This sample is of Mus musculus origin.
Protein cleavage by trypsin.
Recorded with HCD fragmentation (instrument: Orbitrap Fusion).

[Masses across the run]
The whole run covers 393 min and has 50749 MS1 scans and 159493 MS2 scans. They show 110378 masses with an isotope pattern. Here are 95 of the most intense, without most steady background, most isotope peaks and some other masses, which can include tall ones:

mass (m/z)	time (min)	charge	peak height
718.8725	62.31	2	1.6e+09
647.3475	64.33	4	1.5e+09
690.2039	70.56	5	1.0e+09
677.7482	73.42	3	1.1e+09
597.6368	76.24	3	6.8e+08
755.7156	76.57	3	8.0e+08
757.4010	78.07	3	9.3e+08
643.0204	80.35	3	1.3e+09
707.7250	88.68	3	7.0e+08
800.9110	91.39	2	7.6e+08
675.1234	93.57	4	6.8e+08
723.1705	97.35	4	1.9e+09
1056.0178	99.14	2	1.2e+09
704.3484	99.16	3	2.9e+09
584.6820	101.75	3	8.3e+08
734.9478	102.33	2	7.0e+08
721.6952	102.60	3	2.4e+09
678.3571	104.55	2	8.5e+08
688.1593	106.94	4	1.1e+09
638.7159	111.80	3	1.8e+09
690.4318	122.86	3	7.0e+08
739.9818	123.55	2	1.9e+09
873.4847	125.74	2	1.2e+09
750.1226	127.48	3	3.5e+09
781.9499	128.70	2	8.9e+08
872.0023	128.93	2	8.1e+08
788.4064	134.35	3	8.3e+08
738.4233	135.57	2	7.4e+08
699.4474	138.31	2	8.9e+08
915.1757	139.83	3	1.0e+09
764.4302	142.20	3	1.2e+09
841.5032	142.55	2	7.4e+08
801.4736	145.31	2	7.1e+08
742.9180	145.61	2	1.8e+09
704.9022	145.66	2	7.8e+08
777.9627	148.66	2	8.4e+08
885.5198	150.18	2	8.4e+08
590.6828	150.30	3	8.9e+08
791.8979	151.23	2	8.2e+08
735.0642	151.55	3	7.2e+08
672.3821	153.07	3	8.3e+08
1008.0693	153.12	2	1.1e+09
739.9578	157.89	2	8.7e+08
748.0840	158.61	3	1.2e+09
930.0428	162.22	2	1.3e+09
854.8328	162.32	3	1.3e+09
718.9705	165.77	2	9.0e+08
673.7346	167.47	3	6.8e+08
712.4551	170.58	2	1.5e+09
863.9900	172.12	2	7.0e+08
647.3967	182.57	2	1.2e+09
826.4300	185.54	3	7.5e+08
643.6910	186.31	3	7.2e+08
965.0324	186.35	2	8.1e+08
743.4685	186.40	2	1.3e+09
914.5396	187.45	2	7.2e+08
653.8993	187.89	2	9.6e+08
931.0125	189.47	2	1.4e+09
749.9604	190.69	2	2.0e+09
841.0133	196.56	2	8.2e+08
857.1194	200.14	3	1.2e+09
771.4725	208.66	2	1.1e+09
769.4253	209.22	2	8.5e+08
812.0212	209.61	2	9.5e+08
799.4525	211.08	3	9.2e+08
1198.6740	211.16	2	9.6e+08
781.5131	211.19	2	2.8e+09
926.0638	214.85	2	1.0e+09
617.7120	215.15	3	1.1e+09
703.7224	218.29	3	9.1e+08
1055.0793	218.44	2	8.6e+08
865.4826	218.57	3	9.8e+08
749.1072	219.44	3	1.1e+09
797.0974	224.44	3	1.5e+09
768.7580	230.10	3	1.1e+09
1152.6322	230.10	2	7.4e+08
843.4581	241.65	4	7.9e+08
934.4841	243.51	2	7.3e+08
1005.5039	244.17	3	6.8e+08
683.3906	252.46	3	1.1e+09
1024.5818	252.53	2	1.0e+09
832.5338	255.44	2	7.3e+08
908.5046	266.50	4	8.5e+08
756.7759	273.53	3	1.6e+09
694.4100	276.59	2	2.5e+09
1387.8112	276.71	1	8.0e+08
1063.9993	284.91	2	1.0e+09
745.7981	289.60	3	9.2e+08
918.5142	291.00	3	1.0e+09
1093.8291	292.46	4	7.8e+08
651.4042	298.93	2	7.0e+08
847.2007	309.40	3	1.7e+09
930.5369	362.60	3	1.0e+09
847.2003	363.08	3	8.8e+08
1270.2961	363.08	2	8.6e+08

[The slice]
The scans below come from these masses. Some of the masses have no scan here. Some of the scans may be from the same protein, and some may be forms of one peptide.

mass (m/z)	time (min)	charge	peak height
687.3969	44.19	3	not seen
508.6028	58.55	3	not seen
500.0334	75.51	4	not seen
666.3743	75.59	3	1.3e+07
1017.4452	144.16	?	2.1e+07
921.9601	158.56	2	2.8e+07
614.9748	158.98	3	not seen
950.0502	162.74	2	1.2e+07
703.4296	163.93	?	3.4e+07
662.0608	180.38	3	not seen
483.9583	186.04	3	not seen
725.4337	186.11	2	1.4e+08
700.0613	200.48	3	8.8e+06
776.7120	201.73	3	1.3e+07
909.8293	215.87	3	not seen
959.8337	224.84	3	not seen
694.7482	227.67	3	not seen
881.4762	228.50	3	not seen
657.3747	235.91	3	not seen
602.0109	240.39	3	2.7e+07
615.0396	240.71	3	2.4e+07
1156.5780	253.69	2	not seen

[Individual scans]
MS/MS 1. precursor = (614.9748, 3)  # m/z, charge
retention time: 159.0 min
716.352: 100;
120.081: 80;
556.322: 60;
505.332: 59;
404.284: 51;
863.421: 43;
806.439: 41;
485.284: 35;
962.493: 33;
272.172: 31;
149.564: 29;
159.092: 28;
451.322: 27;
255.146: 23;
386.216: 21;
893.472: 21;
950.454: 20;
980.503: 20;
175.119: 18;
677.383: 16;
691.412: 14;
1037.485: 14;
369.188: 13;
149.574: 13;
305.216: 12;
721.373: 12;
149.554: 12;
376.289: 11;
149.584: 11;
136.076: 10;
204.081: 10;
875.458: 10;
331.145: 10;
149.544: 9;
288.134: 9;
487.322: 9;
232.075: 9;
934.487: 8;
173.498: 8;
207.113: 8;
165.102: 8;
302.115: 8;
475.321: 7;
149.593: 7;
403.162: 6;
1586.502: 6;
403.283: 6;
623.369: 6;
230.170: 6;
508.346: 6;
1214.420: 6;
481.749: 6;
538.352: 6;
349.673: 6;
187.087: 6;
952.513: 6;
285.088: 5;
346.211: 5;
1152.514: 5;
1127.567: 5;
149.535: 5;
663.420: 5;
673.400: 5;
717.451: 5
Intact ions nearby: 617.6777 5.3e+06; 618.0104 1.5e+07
Assignments:
y1 +R 175.119
y2 +P 272.172
y3 +N 386.216
y4 +V 485.284
y5 +A 556.322
y6 +C[+57.0215] 716.352
y7 +F 863.421
y8 +S 950.454
y9 +S 1037.485
y10 +D 1152.514
b1 +[+304.2071]-V 404.284
b2 +T 505.332
b3 +W 691.412
b4 +D 806.439
b5 +S 893.472
b6 +S 980.503
b7 +F 1127.567
y2-NH3 255.146
y3-NH3 369.188
b2-H2O 487.322
b3-H2O 673.400
b5-H2O 875.458
b6-H2O 962.493
a1 376.289
a3 663.420
a6 952.513
internal-C[+57.0215]A-CO 204.081
internal-C[+57.0215]A 232.075
internal-TW 288.134
internal-WD 302.115
internal-C[+57.0215]AV 331.145
internal-TWD 403.162
imm F 120.081
imm W 159.092
cleaved tag 305.216
Best hit: [+304.2071]-VTWDSSFC[+57.0215]AVNPR
Certainty: 99%

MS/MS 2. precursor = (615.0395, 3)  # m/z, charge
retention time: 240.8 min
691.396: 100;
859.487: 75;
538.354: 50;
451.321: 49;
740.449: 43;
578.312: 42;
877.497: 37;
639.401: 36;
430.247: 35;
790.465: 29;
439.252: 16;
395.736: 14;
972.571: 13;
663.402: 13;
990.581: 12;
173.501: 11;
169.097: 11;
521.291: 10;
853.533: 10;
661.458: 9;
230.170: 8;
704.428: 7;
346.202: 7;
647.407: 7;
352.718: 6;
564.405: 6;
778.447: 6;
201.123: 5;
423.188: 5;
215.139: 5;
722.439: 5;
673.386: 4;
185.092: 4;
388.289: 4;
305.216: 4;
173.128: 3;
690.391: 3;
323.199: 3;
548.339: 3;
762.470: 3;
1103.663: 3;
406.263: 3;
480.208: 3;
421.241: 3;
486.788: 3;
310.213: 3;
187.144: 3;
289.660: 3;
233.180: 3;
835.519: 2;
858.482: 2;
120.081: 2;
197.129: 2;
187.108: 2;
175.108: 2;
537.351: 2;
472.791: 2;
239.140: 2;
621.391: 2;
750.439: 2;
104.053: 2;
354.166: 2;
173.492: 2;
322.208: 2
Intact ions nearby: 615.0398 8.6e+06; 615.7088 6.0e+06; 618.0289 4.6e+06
Assignments:
y1 +K[+304.2071] 451.321
y2 +S 538.354
y3 +T 639.401
y4 +T 740.449
y5 +L 853.533
b1 +[+304.2071]-T 406.263
b2 +D 521.291
b3 +G 578.312
b4 +L 691.396
b5 +V 790.465
b6 +S 877.497
b7 +L 990.581
b8 +L 1103.663
y3-H2O 621.391
y4-H2O 722.439
y5-H2O 835.519
b4-H2O 673.386
b6-H2O 859.487
b7-H2O 972.571
a4 663.402
a5 762.470
internal-VS-H2O 169.097
internal-SL-CO 173.128
internal-VS 187.108
internal-LT-CO 187.144
internal-LT-H2O 197.129
internal-SL 201.123
internal-LT 215.139
cleaved tag 305.216
Best hit: [+304.2071]-TDGLVSLLTTSK[+304.2071]
Certainty: 99%

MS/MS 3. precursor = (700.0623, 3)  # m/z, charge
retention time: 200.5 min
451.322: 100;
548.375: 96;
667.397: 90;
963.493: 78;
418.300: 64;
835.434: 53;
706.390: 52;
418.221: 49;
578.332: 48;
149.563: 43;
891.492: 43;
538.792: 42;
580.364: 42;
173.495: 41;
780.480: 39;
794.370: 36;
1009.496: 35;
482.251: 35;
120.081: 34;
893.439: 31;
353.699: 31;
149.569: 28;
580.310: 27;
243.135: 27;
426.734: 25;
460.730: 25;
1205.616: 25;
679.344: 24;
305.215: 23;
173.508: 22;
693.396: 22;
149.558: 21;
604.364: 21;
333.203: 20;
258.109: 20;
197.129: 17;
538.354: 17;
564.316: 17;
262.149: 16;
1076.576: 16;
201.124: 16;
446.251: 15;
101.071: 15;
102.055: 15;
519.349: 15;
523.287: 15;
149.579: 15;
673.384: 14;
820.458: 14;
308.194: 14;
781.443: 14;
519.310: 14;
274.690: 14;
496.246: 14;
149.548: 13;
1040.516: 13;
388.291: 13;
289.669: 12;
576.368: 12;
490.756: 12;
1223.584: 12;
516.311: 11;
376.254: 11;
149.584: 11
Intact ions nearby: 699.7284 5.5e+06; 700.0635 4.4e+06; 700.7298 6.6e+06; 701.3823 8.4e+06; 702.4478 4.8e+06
Assignments:
y1 +K[+304.2071] 451.322
y2 +E 580.364
y3 +S 667.397
y4 +L 780.480
b1 +[+304.2071]-L 418.300
b2 +C[+57.0215] 578.332
b3 +Q 706.390
b4 +E 835.434
b5 +Q 963.493
b6 +L 1076.576
b7 +E 1205.616
imm Q 101.071
imm E 102.055
cleaved tag 305.215
Best hit: [+304.2071]-LC[+57.0215]QEQLELLSEK[+304.2071]
Certainty: 99%
Probably mixed in: [+304.2071]-DVPGFAIGGLSGGESK[+304.2071]/3 at m/z 700.39, with b2 519.310, y2 538.354, b4 673.384, y5 781.443, b5 820.458, b6 891.492

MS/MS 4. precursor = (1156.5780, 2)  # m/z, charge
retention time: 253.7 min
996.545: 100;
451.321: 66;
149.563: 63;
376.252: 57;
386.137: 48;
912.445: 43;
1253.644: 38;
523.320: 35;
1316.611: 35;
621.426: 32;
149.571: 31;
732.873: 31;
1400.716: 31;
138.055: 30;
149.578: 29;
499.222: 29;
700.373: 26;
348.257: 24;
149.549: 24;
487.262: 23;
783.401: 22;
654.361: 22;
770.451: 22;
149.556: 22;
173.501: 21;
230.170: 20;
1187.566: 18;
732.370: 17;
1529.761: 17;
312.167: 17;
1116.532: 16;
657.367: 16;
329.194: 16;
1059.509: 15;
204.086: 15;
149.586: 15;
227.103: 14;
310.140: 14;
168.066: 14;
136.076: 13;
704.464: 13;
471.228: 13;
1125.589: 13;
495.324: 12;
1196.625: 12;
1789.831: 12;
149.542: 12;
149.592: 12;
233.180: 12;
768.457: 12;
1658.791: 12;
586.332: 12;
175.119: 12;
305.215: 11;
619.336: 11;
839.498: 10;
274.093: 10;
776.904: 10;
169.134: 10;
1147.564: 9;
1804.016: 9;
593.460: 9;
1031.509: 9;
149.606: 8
Assignments:
y1 +R 175.119
y3 +PG 329.194
y5 +SA 487.262
y6 +V 586.332
y7 +A 657.367
y8 +L 770.451
y10 +PE 996.545
y11 +E 1125.589
y12 +A 1196.625
y13 +G 1253.644
y14 +F 1400.716
y15 +E 1529.761
y16 +E 1658.791
y17 +M 1789.831
b1 +[+304.2071]-A 376.252
b2 +F 523.320
b3 +M 654.361
b4 +E 783.401
b5 +E 912.445
b6 +F 1059.509
b7 +G 1116.532
b8 +A 1187.566
b9 +E 1316.611
y3-NH3 312.167
a1 348.257
a2 495.324
precursor-H2O++ 1147.564
internal-EP 227.103
cleaved tag 305.215
Best hit: [+304.2071]-AFMEEFGAEPELAVSAPGR
Certainty: 99%

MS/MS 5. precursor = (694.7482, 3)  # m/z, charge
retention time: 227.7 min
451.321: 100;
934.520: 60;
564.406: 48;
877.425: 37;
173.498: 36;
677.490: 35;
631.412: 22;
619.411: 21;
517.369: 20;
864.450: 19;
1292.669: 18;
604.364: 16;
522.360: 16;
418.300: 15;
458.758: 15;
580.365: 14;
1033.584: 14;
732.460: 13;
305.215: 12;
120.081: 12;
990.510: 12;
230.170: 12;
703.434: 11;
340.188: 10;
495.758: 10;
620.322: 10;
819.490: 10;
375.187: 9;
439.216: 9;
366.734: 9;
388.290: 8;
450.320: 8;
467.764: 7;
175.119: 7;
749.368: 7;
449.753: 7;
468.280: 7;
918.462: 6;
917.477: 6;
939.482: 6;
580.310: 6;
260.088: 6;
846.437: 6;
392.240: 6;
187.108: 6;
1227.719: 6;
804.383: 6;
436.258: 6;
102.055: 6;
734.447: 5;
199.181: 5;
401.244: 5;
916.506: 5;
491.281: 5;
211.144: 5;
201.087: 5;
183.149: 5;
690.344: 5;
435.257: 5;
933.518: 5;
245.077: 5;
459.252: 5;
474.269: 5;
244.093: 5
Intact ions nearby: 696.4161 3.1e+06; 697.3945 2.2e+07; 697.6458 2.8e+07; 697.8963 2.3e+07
Assignments:
y1 +K[+304.2071] 451.321
y2 +L 564.406
y3 +L 677.490
b1 +[+304.2071]-I 418.300
b2 +V 517.369
b3 +N 631.412
b4 +T 732.460
b5 +S 819.490
b6 +D 934.520
b7 +V 1033.584
b10 +SDG 1292.669
b6-H2O 916.506
internal-VS 187.108
internal-SDG 260.088
cleaved tag 305.215
Best hit: [+304.2071]-IVNTSDVSDGILLK[+304.2071]
Certainty: 99%

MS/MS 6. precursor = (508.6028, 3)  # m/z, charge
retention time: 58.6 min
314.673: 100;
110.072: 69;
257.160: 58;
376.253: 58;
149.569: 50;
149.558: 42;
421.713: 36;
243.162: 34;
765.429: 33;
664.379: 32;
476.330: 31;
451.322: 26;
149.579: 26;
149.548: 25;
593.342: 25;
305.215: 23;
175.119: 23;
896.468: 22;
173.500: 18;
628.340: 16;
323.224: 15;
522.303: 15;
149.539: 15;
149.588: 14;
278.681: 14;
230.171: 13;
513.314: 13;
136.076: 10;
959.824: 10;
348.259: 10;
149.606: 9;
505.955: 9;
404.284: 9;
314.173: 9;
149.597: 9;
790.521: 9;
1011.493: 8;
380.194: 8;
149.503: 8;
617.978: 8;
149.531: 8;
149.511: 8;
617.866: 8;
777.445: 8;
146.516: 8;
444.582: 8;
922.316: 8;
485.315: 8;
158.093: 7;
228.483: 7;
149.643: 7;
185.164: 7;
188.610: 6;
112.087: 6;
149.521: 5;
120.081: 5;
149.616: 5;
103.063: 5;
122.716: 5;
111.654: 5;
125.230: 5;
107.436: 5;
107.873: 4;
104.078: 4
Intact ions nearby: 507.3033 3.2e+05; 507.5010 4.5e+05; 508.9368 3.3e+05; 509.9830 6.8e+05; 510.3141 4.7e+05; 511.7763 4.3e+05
Assignments:
y1 +R 175.119
y4 +AYL 522.303
y5 +A 593.342
y6 +A 664.379
y7 +T 765.429
y8 +M 896.468
y9 +D 1011.493
b1 +[+304.2071]-A 376.253
b2 +H 513.314
b2++ 257.160
b3 +D 628.340
b3++ 314.673
b4++ +M 380.194
y1-NH3 158.093
b5-H2O++ 421.713
a1 348.259
a2 485.315
imm H 110.072
imm R-NH3 112.087
imm Y 136.076
cleaved tag 305.215
Best hit: [+304.2071]-AHDMTAAAYLR
Certainty: 99%

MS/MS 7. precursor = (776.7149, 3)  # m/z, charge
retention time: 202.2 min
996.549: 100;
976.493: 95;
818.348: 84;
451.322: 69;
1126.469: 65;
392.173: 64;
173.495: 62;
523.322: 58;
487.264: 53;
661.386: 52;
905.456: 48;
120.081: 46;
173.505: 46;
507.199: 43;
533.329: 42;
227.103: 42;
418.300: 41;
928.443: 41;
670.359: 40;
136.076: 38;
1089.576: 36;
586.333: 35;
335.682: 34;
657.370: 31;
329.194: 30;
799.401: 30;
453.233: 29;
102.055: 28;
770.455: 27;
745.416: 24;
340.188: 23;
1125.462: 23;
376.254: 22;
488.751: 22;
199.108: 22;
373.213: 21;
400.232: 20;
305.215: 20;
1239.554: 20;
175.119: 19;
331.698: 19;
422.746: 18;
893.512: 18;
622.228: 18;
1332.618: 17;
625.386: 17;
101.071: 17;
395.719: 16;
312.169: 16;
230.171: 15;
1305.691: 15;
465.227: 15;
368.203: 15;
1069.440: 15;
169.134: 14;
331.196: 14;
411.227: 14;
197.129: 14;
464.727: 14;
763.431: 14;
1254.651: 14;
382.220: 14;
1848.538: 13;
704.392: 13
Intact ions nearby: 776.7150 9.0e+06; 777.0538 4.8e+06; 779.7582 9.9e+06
Against scan 4, this peptide measures about 15.98 Da heavier. Recurring here: scan 4's b2, y1, y3, y5, y6, y7, y8 and y10. Moved by the same mass: that scan's b5 to 928.443, b9 to 1332.618.
Assignments:
y1 +R 175.119
y3 +PG 329.194
y4 +A 400.232
y5 +S 487.264
y6 +V 586.333
y7 +A 657.370
y8 +L 770.455
y10 +PE 996.549
b1 +[+304.2071]-A 376.254
b2 +F 523.322
b3 +M[+15.9949] 670.359
b4 +E 799.401
b5 +E 928.443
b9 1332.618
y3-NH3 312.169
y4-H2O 382.220
internal-PEL 340.188
internal-PELA 411.227
imm E 102.055
imm F 120.081
cleaved tag 305.215
Best hit: [+304.2071]-AFM[+15.9949]EEFGAEPELAVSAPGR
Certainty: 90%
Probably mixed in: [+304.2071]-LDQEDALLGSYPVDDGC[+57.0215]R/3 at m/z 776.38, with y3 392.173, y4 507.199, b2 533.329, y5 622.228, b3 661.386, y7 818.348, b5 905.456, b6 976.493, b7 1089.576, y10 1125.462

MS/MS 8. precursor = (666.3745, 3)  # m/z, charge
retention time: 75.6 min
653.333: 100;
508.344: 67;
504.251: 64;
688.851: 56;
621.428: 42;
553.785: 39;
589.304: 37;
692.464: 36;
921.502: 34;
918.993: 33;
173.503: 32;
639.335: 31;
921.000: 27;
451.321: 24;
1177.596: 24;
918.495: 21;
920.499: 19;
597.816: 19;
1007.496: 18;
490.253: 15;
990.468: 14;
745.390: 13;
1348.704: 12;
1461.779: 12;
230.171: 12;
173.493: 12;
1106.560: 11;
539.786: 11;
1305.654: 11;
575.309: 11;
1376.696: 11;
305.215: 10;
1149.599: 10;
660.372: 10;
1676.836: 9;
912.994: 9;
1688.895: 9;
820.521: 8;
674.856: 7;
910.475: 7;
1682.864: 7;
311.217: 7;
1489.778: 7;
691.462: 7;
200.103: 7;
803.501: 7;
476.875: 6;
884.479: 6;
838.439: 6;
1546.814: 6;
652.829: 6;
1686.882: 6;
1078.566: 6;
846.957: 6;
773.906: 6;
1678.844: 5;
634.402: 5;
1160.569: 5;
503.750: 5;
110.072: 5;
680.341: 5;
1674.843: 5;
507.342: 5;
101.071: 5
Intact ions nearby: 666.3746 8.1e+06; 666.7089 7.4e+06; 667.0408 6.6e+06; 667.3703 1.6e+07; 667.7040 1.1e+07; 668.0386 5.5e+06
Assignments:
y1 +K[+304.2071] 451.321
y2 +G 508.344
y3 +L 621.428
y3++ 311.217
y4 +A 692.464
y5 +Q 820.521
b5 1007.496
b5++ 504.251
b6 +V 1106.560
b6++ 553.785
b7 +A 1177.596
b7++ 589.304
b8 +Q 1305.654
b8++ 653.333
b9 +A 1376.696
b9++ 688.851
b10 +L 1489.778
b10++ 745.390
b11 +G 1546.814
b11++ 773.906
y5-NH3 803.501
b5-NH3 990.468
b7-NH3 1160.569
b9-NH3++ 680.341
a6 1078.566
a7 1149.599
a9 1348.704
a10 1461.779
precursor-H2O+++ 660.372
internal-AQ 200.103
imm Q 101.071
cleaved tag 305.215
Best hit: [+304.2071]-RQC[+57.0215]EEVAQALGK[+304.2071]
Certainty: 99%

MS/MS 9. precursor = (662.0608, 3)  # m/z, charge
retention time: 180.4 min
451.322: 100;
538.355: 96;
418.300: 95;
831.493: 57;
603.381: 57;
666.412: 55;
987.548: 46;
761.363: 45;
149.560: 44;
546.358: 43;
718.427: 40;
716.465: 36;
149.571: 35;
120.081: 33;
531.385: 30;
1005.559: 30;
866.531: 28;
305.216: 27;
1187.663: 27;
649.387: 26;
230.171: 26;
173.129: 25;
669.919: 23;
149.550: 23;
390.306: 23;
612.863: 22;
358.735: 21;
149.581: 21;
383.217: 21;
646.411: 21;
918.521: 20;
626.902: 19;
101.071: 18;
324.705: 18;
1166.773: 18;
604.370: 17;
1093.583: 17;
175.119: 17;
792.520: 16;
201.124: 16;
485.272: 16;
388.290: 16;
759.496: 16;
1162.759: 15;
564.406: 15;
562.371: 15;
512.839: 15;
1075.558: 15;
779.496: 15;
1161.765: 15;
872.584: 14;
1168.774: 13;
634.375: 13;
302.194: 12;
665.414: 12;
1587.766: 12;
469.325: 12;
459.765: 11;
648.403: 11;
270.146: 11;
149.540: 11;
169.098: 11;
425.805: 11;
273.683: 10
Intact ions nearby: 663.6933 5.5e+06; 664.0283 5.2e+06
Assignments:
y1 +K[+304.2071] 451.322
y2 +S 538.355
y3 +Q 666.412
y4 +L 779.496
y5 +S 866.531
b1 +[+304.2071]-I 418.300
b2 +Q 546.358
b3 +G 603.381
b4 +L 716.465
b5 +D 831.493
b6 +S 918.521
b7 +S 1005.559
y3-H2O 648.403
y3-NH3 649.387
y3-H2O++ 324.705
b7-H2O 987.548
b9-H2O 1187.663
a1 390.306
internal-SL-CO 173.129
internal-SL 201.124
imm Q 101.071
cleaved tag 305.216
Best hit: [+304.2071]-IQGLDSSLSLQSK[+304.2071]
Certainty: 90%

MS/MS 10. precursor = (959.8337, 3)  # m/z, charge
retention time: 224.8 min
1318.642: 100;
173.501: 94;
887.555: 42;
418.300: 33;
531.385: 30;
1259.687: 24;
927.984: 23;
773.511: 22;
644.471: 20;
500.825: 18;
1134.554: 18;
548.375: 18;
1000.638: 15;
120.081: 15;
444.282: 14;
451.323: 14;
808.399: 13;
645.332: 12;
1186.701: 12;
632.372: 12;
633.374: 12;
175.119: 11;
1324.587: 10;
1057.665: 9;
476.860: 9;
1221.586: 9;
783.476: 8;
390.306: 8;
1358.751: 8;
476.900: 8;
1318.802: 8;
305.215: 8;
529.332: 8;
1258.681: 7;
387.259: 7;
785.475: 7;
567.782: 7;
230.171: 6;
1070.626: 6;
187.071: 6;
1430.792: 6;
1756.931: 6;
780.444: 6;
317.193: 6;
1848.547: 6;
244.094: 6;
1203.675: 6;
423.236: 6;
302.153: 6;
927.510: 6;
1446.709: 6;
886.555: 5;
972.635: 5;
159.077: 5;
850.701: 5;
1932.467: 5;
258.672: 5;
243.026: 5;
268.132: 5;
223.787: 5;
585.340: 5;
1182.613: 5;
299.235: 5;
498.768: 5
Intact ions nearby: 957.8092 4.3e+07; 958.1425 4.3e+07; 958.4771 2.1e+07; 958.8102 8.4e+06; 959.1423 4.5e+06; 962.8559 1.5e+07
Assignments:
y1 +R 175.119
y3 +AA 317.193
y6 +AQE 645.332
y7 +Y 808.399
y10 +PTQ 1134.554
y10++ 567.782
y11 +S 1221.586
y12 +P 1318.642
y13 +Q 1446.709
b1 +[+304.2071]-I 418.300
b2 +L 531.385
b3 +L 644.471
b4 +E 773.511
b5 +N 887.555
b6 +L 1000.638
b7 +G 1057.665
b8 +E 1186.701
a1 390.306
internal-AS 159.077
internal-GE 187.071
internal-EN 244.094
cleaved tag 305.215
Best hit: [+304.2071]-ILLENLGEASSQPSPTQYAQEAAR
Certainty: 99%

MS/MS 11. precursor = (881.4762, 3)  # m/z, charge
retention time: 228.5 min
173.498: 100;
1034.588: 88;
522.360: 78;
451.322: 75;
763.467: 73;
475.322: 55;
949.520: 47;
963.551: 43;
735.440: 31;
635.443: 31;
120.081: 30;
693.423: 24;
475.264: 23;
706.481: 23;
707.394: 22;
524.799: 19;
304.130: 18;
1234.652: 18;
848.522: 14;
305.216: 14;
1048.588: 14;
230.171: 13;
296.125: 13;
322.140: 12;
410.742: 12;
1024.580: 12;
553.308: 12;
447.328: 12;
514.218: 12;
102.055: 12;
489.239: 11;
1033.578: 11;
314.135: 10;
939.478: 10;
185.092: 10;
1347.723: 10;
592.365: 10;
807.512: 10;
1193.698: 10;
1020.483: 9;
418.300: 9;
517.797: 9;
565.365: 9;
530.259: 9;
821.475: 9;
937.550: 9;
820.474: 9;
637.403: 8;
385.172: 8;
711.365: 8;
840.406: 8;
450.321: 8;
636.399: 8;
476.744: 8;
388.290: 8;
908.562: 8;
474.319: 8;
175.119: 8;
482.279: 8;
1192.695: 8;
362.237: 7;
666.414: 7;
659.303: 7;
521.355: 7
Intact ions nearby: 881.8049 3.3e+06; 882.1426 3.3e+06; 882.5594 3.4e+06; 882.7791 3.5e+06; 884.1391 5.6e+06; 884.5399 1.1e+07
Assignments:
y1 +K[+304.2071] 451.322
y2 +N 565.365
y3 +T 666.414
y4 +P 763.467
b3 +[+304.2071]-SSL 592.365
b4 +D 707.394
b5 +L 820.474
b6 +E 949.520
b7 +V 1048.588
b9 +GE 1234.652
imm E 102.055
cleaved tag 305.216
b5 isotope 821.475
Best hit: [+304.2071]-SSLDLEVGEIASDGSIPTNK[+304.2071] isolated at M+2
Certainty: 99%

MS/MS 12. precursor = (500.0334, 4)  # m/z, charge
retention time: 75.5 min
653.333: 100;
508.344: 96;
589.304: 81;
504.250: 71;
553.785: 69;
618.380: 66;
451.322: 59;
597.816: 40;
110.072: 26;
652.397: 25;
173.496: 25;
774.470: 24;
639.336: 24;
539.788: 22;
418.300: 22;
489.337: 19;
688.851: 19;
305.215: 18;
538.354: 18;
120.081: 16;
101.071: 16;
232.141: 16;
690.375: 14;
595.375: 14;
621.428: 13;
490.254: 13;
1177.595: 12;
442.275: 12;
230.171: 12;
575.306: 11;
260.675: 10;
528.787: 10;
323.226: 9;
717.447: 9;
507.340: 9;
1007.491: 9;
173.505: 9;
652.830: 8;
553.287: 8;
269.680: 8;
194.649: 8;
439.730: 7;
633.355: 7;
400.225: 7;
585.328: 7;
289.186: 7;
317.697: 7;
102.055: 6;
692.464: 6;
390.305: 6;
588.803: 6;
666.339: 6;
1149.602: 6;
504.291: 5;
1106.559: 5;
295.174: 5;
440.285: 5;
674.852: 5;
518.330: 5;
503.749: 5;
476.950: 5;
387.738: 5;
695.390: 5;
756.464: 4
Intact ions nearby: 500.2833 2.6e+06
Same neutral mass as scan 8, at another charge and at about the same time. Shared peaks include that scan's b7, b7++, b8++, b9++, y1, y2, y3 and y4.
Assignments:
y1 +K[+304.2071] 451.322
y2 +G 508.344
y3 +L 621.428
y4 +A 692.464
b4++ 439.730
b5 +E 1007.491
b5++ 504.250
b6 +V 1106.559
b6++ 553.785
b7 +A 1177.595
b7++ 589.304
b8++ +Q 653.333
b9++ +A 688.851
a7 1149.602
imm Q 101.071
imm E 102.055
cleaved tag 305.215
Best hit: [+304.2071]-RQC[+57.0215]EEVAQALGK[+304.2071]
Certainty: 99%
Probably mixed in: [+304.2071]-IAEVGAGGSK[+304.2071]/3 at m/z 499.64, with b2 489.337, y2 538.354, y3 595.375, b3 618.380, y4 652.397, b4 717.447, b5 774.470

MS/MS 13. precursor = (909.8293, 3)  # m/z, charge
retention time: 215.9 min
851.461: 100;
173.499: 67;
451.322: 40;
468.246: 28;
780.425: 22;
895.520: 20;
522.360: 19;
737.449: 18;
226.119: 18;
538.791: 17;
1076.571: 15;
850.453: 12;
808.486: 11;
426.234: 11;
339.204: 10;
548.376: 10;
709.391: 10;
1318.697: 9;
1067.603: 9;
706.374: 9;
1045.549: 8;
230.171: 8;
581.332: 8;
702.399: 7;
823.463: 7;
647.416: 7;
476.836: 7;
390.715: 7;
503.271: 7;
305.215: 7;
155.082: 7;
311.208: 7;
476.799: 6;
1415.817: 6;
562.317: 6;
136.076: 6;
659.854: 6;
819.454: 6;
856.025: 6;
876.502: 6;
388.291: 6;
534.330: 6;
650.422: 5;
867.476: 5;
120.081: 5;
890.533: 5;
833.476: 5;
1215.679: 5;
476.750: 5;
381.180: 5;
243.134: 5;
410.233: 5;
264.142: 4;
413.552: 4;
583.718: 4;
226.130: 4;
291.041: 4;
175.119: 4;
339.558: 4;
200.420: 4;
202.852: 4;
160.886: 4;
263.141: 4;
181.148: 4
Assignments:
y1 +K[+304.2071] 451.322
y2 +A 522.360
y3 +Q 650.422
y4 +S 737.449
y5 +A 808.486
y6 +S 895.520
y8 +TA 1067.603
b3 +[+304.2071]-AGE 562.317
b4 +F 709.391
b5 +A 780.425
b6 +A 851.461
b9 +PGA 1076.571
b11 +LE 1318.697
a6 823.463
internal-PG 155.082
internal-APG 226.119
internal-LE 243.134
internal-PGAL 339.204
internal-PGALE 468.246
internal-PGALEL 581.332
imm F 120.081
cleaved tag 305.215
Best hit: [+304.2071]-AGEFAAPGALELSAATASASQAK[+304.2071]
Certainty: 99%

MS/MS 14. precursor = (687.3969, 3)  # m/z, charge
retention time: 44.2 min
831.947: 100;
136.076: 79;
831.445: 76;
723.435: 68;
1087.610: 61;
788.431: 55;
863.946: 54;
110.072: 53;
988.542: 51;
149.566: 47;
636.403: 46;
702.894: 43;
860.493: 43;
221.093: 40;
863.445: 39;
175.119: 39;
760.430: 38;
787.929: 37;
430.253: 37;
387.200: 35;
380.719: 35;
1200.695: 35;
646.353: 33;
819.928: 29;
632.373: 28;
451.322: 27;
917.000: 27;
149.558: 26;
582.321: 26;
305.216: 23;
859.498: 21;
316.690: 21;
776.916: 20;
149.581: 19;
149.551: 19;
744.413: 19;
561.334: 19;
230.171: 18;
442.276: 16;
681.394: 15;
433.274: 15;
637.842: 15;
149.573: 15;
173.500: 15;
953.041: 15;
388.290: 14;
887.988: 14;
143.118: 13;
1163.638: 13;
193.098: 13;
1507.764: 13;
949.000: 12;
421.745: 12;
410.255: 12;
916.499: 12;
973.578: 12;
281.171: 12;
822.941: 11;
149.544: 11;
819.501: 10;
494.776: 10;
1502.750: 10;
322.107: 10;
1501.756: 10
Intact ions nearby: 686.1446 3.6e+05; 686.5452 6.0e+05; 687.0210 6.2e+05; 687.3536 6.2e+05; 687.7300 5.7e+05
Assignments:
y1 +K[+304.2071] 451.322
y3 +GQ 636.403
y4 +S 723.435
y5 +H 860.493
y6 +I 973.578
b1 +[+304.2071]-Q 433.274
b2 +Q 561.334
b3 +A 632.373
b4 +Q 760.430
b5 +V 859.498
b6 +E 988.542
b7 +V 1087.610
b8 +I 1200.695
y5-H2O++ 421.745
precursor-H2O+++ 681.394
imm H 110.072
cleaved tag 305.216
Best hit: [+304.2071]-QQAQVEVIHSGQK[+304.2071]
Certainty: 99%

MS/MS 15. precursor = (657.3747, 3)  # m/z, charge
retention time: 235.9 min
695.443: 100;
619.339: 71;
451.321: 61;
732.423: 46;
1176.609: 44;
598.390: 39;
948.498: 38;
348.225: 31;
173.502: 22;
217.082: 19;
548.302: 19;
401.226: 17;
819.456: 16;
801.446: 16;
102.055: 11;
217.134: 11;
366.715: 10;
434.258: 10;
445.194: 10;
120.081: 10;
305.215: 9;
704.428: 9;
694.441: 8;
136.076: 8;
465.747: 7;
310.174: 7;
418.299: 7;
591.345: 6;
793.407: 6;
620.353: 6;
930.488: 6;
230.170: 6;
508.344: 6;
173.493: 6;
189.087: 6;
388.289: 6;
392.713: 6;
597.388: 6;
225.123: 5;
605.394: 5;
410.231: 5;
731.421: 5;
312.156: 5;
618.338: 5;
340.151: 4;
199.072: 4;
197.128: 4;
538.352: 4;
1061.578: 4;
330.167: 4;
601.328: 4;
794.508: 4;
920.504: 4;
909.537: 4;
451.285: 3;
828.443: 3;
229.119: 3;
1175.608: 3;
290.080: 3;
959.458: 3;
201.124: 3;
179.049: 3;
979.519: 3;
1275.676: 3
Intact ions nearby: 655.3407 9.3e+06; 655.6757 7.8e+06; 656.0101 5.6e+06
Assignments:
y1 +K[+304.2071] 451.321
y2 +F 598.390
y3 +P 695.443
y3++ 348.225
y4 +V 794.508
y5 +D 909.537
b1 +[+304.2071]-E 434.258
b2 +N 548.302
b3 +A 619.339
b4 +L 732.423
b5 +S 819.456
b6 +E 948.498
b7 +L 1061.578
b8 +D 1176.609
b9 +V 1275.676
b3-H2O 601.328
b5-H2O 801.446
b6-H2O 930.488
a3 591.345
a4 704.428
a6 920.504
internal-SE-CO 189.087
internal-VP 197.128
internal-SE-H2O 199.072
internal-LS 201.124
internal-SE 217.082
internal-LD 229.119
internal-DVP 312.156
internal-LSE 330.167
internal-SELD 445.194
imm E 102.055
imm F 120.081
cleaved tag 305.215
Best hit: [+304.2071]-ENALSELDVPFK[+304.2071]
Certainty: 99%

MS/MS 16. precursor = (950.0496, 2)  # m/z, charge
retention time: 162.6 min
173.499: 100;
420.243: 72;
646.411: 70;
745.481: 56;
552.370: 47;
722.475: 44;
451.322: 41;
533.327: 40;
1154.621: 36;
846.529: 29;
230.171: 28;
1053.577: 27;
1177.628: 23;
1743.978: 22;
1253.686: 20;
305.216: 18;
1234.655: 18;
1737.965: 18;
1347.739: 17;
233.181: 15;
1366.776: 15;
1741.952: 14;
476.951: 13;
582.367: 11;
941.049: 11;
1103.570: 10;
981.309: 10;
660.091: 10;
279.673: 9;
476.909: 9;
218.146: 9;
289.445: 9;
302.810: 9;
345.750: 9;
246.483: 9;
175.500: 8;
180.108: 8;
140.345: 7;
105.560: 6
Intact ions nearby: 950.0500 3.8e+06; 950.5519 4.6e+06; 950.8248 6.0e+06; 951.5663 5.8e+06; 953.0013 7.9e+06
Assignments:
y1 +K[+304.2071] 451.322
y2 +T 552.370
y4 +GI 722.475
y7 +SED 1053.577
y8 +T 1154.621
y9 +V 1253.686
y10 +L 1366.776
b1 +[+304.2071]-D 420.243
b2 +I 533.327
b3 +L 646.411
b4 +V 745.481
b5 +T 846.529
b8 +SED 1177.628
b9 +G 1234.655
b10 +I 1347.739
precursor-H2O++ 941.049
cleaved tag 305.216
Best hit: [+304.2071]-DILVTSEDGITK[+304.2071]
Certainty: 99%

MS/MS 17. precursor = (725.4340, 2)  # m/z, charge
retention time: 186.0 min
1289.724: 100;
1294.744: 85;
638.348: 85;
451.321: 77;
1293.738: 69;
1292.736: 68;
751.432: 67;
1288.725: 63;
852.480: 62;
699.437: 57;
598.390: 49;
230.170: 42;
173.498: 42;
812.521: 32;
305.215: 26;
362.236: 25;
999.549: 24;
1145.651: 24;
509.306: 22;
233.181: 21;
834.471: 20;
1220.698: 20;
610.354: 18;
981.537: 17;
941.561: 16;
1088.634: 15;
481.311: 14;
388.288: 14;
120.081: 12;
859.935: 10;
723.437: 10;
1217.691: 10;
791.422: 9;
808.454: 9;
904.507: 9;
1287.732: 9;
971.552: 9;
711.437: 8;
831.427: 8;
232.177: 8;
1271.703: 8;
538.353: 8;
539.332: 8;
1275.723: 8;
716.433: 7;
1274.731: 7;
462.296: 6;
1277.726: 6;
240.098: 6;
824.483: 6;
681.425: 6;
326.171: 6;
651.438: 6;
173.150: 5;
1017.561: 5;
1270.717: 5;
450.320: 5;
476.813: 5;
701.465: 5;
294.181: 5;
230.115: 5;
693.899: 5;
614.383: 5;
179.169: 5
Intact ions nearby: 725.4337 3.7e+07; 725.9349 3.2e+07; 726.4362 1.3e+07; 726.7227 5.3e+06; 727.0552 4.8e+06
Assignments:
y1 +K[+304.2071] 451.321
y2 +F 598.390
y3 +T 699.437
y4 +L 812.521
y5 +E 941.561
y6 +F 1088.634
b1 +[+304.2071]-G 362.236
b2 +F 509.306
b3 +E 638.348
b4 +L 751.432
b5 +T 852.480
b6 +F 999.549
y3-H2O 681.425
b5-H2O 834.471
b6-H2O 981.537
a2 481.311
a3 610.354
a4 723.437
a5 824.483
a6 971.552
precursor-H2O++ 716.433
imm F 120.081
cleaved tag 305.215
Best hit: [+304.2071]-GFELTFK[+304.2071]
Certainty: 99%

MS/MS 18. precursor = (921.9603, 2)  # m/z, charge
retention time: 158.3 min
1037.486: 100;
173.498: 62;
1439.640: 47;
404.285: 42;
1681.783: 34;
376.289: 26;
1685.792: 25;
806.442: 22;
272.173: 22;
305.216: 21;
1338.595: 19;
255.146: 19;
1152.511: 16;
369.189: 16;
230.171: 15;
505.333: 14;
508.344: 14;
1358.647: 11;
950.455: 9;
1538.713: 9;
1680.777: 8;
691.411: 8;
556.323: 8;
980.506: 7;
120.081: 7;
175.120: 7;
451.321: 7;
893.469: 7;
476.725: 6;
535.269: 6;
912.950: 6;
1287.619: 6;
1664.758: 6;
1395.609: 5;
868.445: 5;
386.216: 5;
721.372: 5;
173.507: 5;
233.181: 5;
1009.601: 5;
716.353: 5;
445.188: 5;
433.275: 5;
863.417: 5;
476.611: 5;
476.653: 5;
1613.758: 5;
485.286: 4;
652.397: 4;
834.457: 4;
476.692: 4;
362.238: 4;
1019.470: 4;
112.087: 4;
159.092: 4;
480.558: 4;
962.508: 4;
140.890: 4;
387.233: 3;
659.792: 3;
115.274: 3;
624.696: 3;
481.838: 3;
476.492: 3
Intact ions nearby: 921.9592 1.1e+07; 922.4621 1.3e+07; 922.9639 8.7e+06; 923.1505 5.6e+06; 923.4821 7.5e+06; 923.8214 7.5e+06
Same neutral mass as scan 1, in a different charge state. The peaks in common include scan 1's y3, y4, y5, y6, y7, y8, y9 and y10.
Assignments:
y1 +R 175.120
y2 +P 272.173
y3 +N 386.216
y4 +V 485.286
y5 +A 556.323
y6 +C[+57.0215] 716.353
y7 +F 863.417
y8 +S 950.455
y9 +S 1037.486
y10 +D 1152.511
y11 +W 1338.595
y12 +T 1439.640
b1 +[+304.2071]-V 404.285
b2 +T 505.333
b3 +W 691.411
b4 +D 806.442
b5 +S 893.469
b6 +S 980.506
b8 +FC[+57.0215] 1287.619
b9 +A 1358.647
y2-NH3 255.146
y3-NH3 369.189
y9-H2O 1019.470
a1 376.289
precursor-H2O++ 912.950
internal-C[+57.0215]AVN 445.188
imm R-NH3 112.087
imm F 120.081
imm W 159.092
cleaved tag 305.216
Best hit: [+304.2071]-VTWDSSFC[+57.0215]AVNPR
Certainty: 99%

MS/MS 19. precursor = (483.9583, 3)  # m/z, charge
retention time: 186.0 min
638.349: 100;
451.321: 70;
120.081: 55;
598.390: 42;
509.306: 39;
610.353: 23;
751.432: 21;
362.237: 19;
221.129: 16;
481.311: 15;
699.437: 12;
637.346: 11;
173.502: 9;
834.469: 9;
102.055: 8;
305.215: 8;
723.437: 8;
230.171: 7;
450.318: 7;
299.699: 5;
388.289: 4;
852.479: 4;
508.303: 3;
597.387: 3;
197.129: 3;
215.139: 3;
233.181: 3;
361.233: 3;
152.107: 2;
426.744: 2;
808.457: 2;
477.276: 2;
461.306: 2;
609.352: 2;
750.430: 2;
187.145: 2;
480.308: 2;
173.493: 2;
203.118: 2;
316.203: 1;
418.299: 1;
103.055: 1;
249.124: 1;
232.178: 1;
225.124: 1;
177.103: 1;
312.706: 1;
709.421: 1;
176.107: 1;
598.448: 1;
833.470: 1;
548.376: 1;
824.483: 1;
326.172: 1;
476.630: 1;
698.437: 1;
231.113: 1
Same neutral mass as scan 17, in a different charge state and at about the same time. Shared peaks include scan 17's b1, b2, b3, b4, b5, y1, y2 and y3.
Assignments:
y1 +K[+304.2071] 451.321
y2 +F 598.390
y2++ 299.699
y3 +T 699.437
b1 +[+304.2071]-G 362.237
b2 +F 509.306
b3 +E 638.349
b4 +L 751.432
b5 +T 852.479
b5-H2O 834.469
a2 481.311
a3 610.353
a4 723.437
a5 824.483
internal-LT-CO 187.145
internal-LT-H2O 197.129
internal-LT 215.139
internal-TF-CO 221.129
internal-TF-H2O 231.113
internal-TF 249.124
imm E 102.055
imm F 120.081
cleaved tag 305.215
Best hit: [+304.2071]-GFELTFK[+304.2071]
Certainty: 99%

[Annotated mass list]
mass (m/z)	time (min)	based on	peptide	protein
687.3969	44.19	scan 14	[+304.2071]-QQAQVEVIHSGQK[+304.2071]	Vps13c
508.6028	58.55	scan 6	[+304.2071]-AHDMTAAAYLR	Vps13c
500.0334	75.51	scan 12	[+304.2071]-RQC[+57.0215]EEVAQALGK[+304.2071]	Galk1
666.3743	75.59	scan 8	[+304.2071]-RQC[+57.0215]EEVAQALGK[+304.2071]	Galk1
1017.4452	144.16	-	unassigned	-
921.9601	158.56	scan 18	[+304.2071]-VTWDSSFC[+57.0215]AVNPR	Coro1c
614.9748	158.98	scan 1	[+304.2071]-VTWDSSFC[+57.0215]AVNPR	Coro1c
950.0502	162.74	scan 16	[+304.2071]-DILVTSEDGITK[+304.2071]	Eci2 (or a close relative)
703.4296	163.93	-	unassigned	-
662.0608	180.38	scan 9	[+304.2071]-IQGLDSSLSLQSK[+304.2071]	Vps13c
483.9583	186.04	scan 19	[+304.2071]-GFELTFK[+304.2071]	Ddost
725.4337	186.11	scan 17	[+304.2071]-GFELTFK[+304.2071]	Ddost
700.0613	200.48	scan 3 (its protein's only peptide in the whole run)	[+304.2071]-LC[+57.0215]QEQLELLSEK[+304.2071]	Caap1 (rests on one peptide)
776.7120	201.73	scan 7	[+304.2071]-AFM[+15.9949]EEFGAEPELAVSAPGR	Galk1
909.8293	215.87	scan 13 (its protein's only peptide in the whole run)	[+304.2071]-AGEFAAPGALELSAATASASQAK[+304.2071]	Dcaf10 (rests on one peptide)
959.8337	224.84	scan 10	[+304.2071]-ILLENLGEASSQPSPTQYAQEAAR	Vps13c
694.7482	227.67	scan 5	[+304.2071]-IVNTSDVSDGILLK[+304.2071]	Vps13c
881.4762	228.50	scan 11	[+304.2071]-SSLDLEVGEIASDGSIPTNK[+304.2071] isolated at M+2	Vps13c
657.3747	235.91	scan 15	[+304.2071]-ENALSELDVPFK[+304.2071]	Vps13c
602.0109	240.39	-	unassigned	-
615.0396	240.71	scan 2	[+304.2071]-TDGLVSLLTTSK[+304.2071]	Galk1
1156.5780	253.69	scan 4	[+304.2071]-AFMEEFGAEPELAVSAPGR	Galk1

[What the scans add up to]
- Scans 2, 4, 7, 8 and 12: 3 peptides of Galactokinase (Galk1, Q9R0N0). These scans cover residues 19-37, 69-80 and 241-252 of its 392 residues.
- Scans 5, 6, 9, 10, 11, 14 and 15: 7 peptides of Intermembrane lipid transfer protein VPS13C (Vps13c, Q8BX70). These scans cover residues 45-56, 446-458, 1107-1119, 1463-1473, 1492-1505, 1878-1901 and 2873-2892 of its 3748 residues.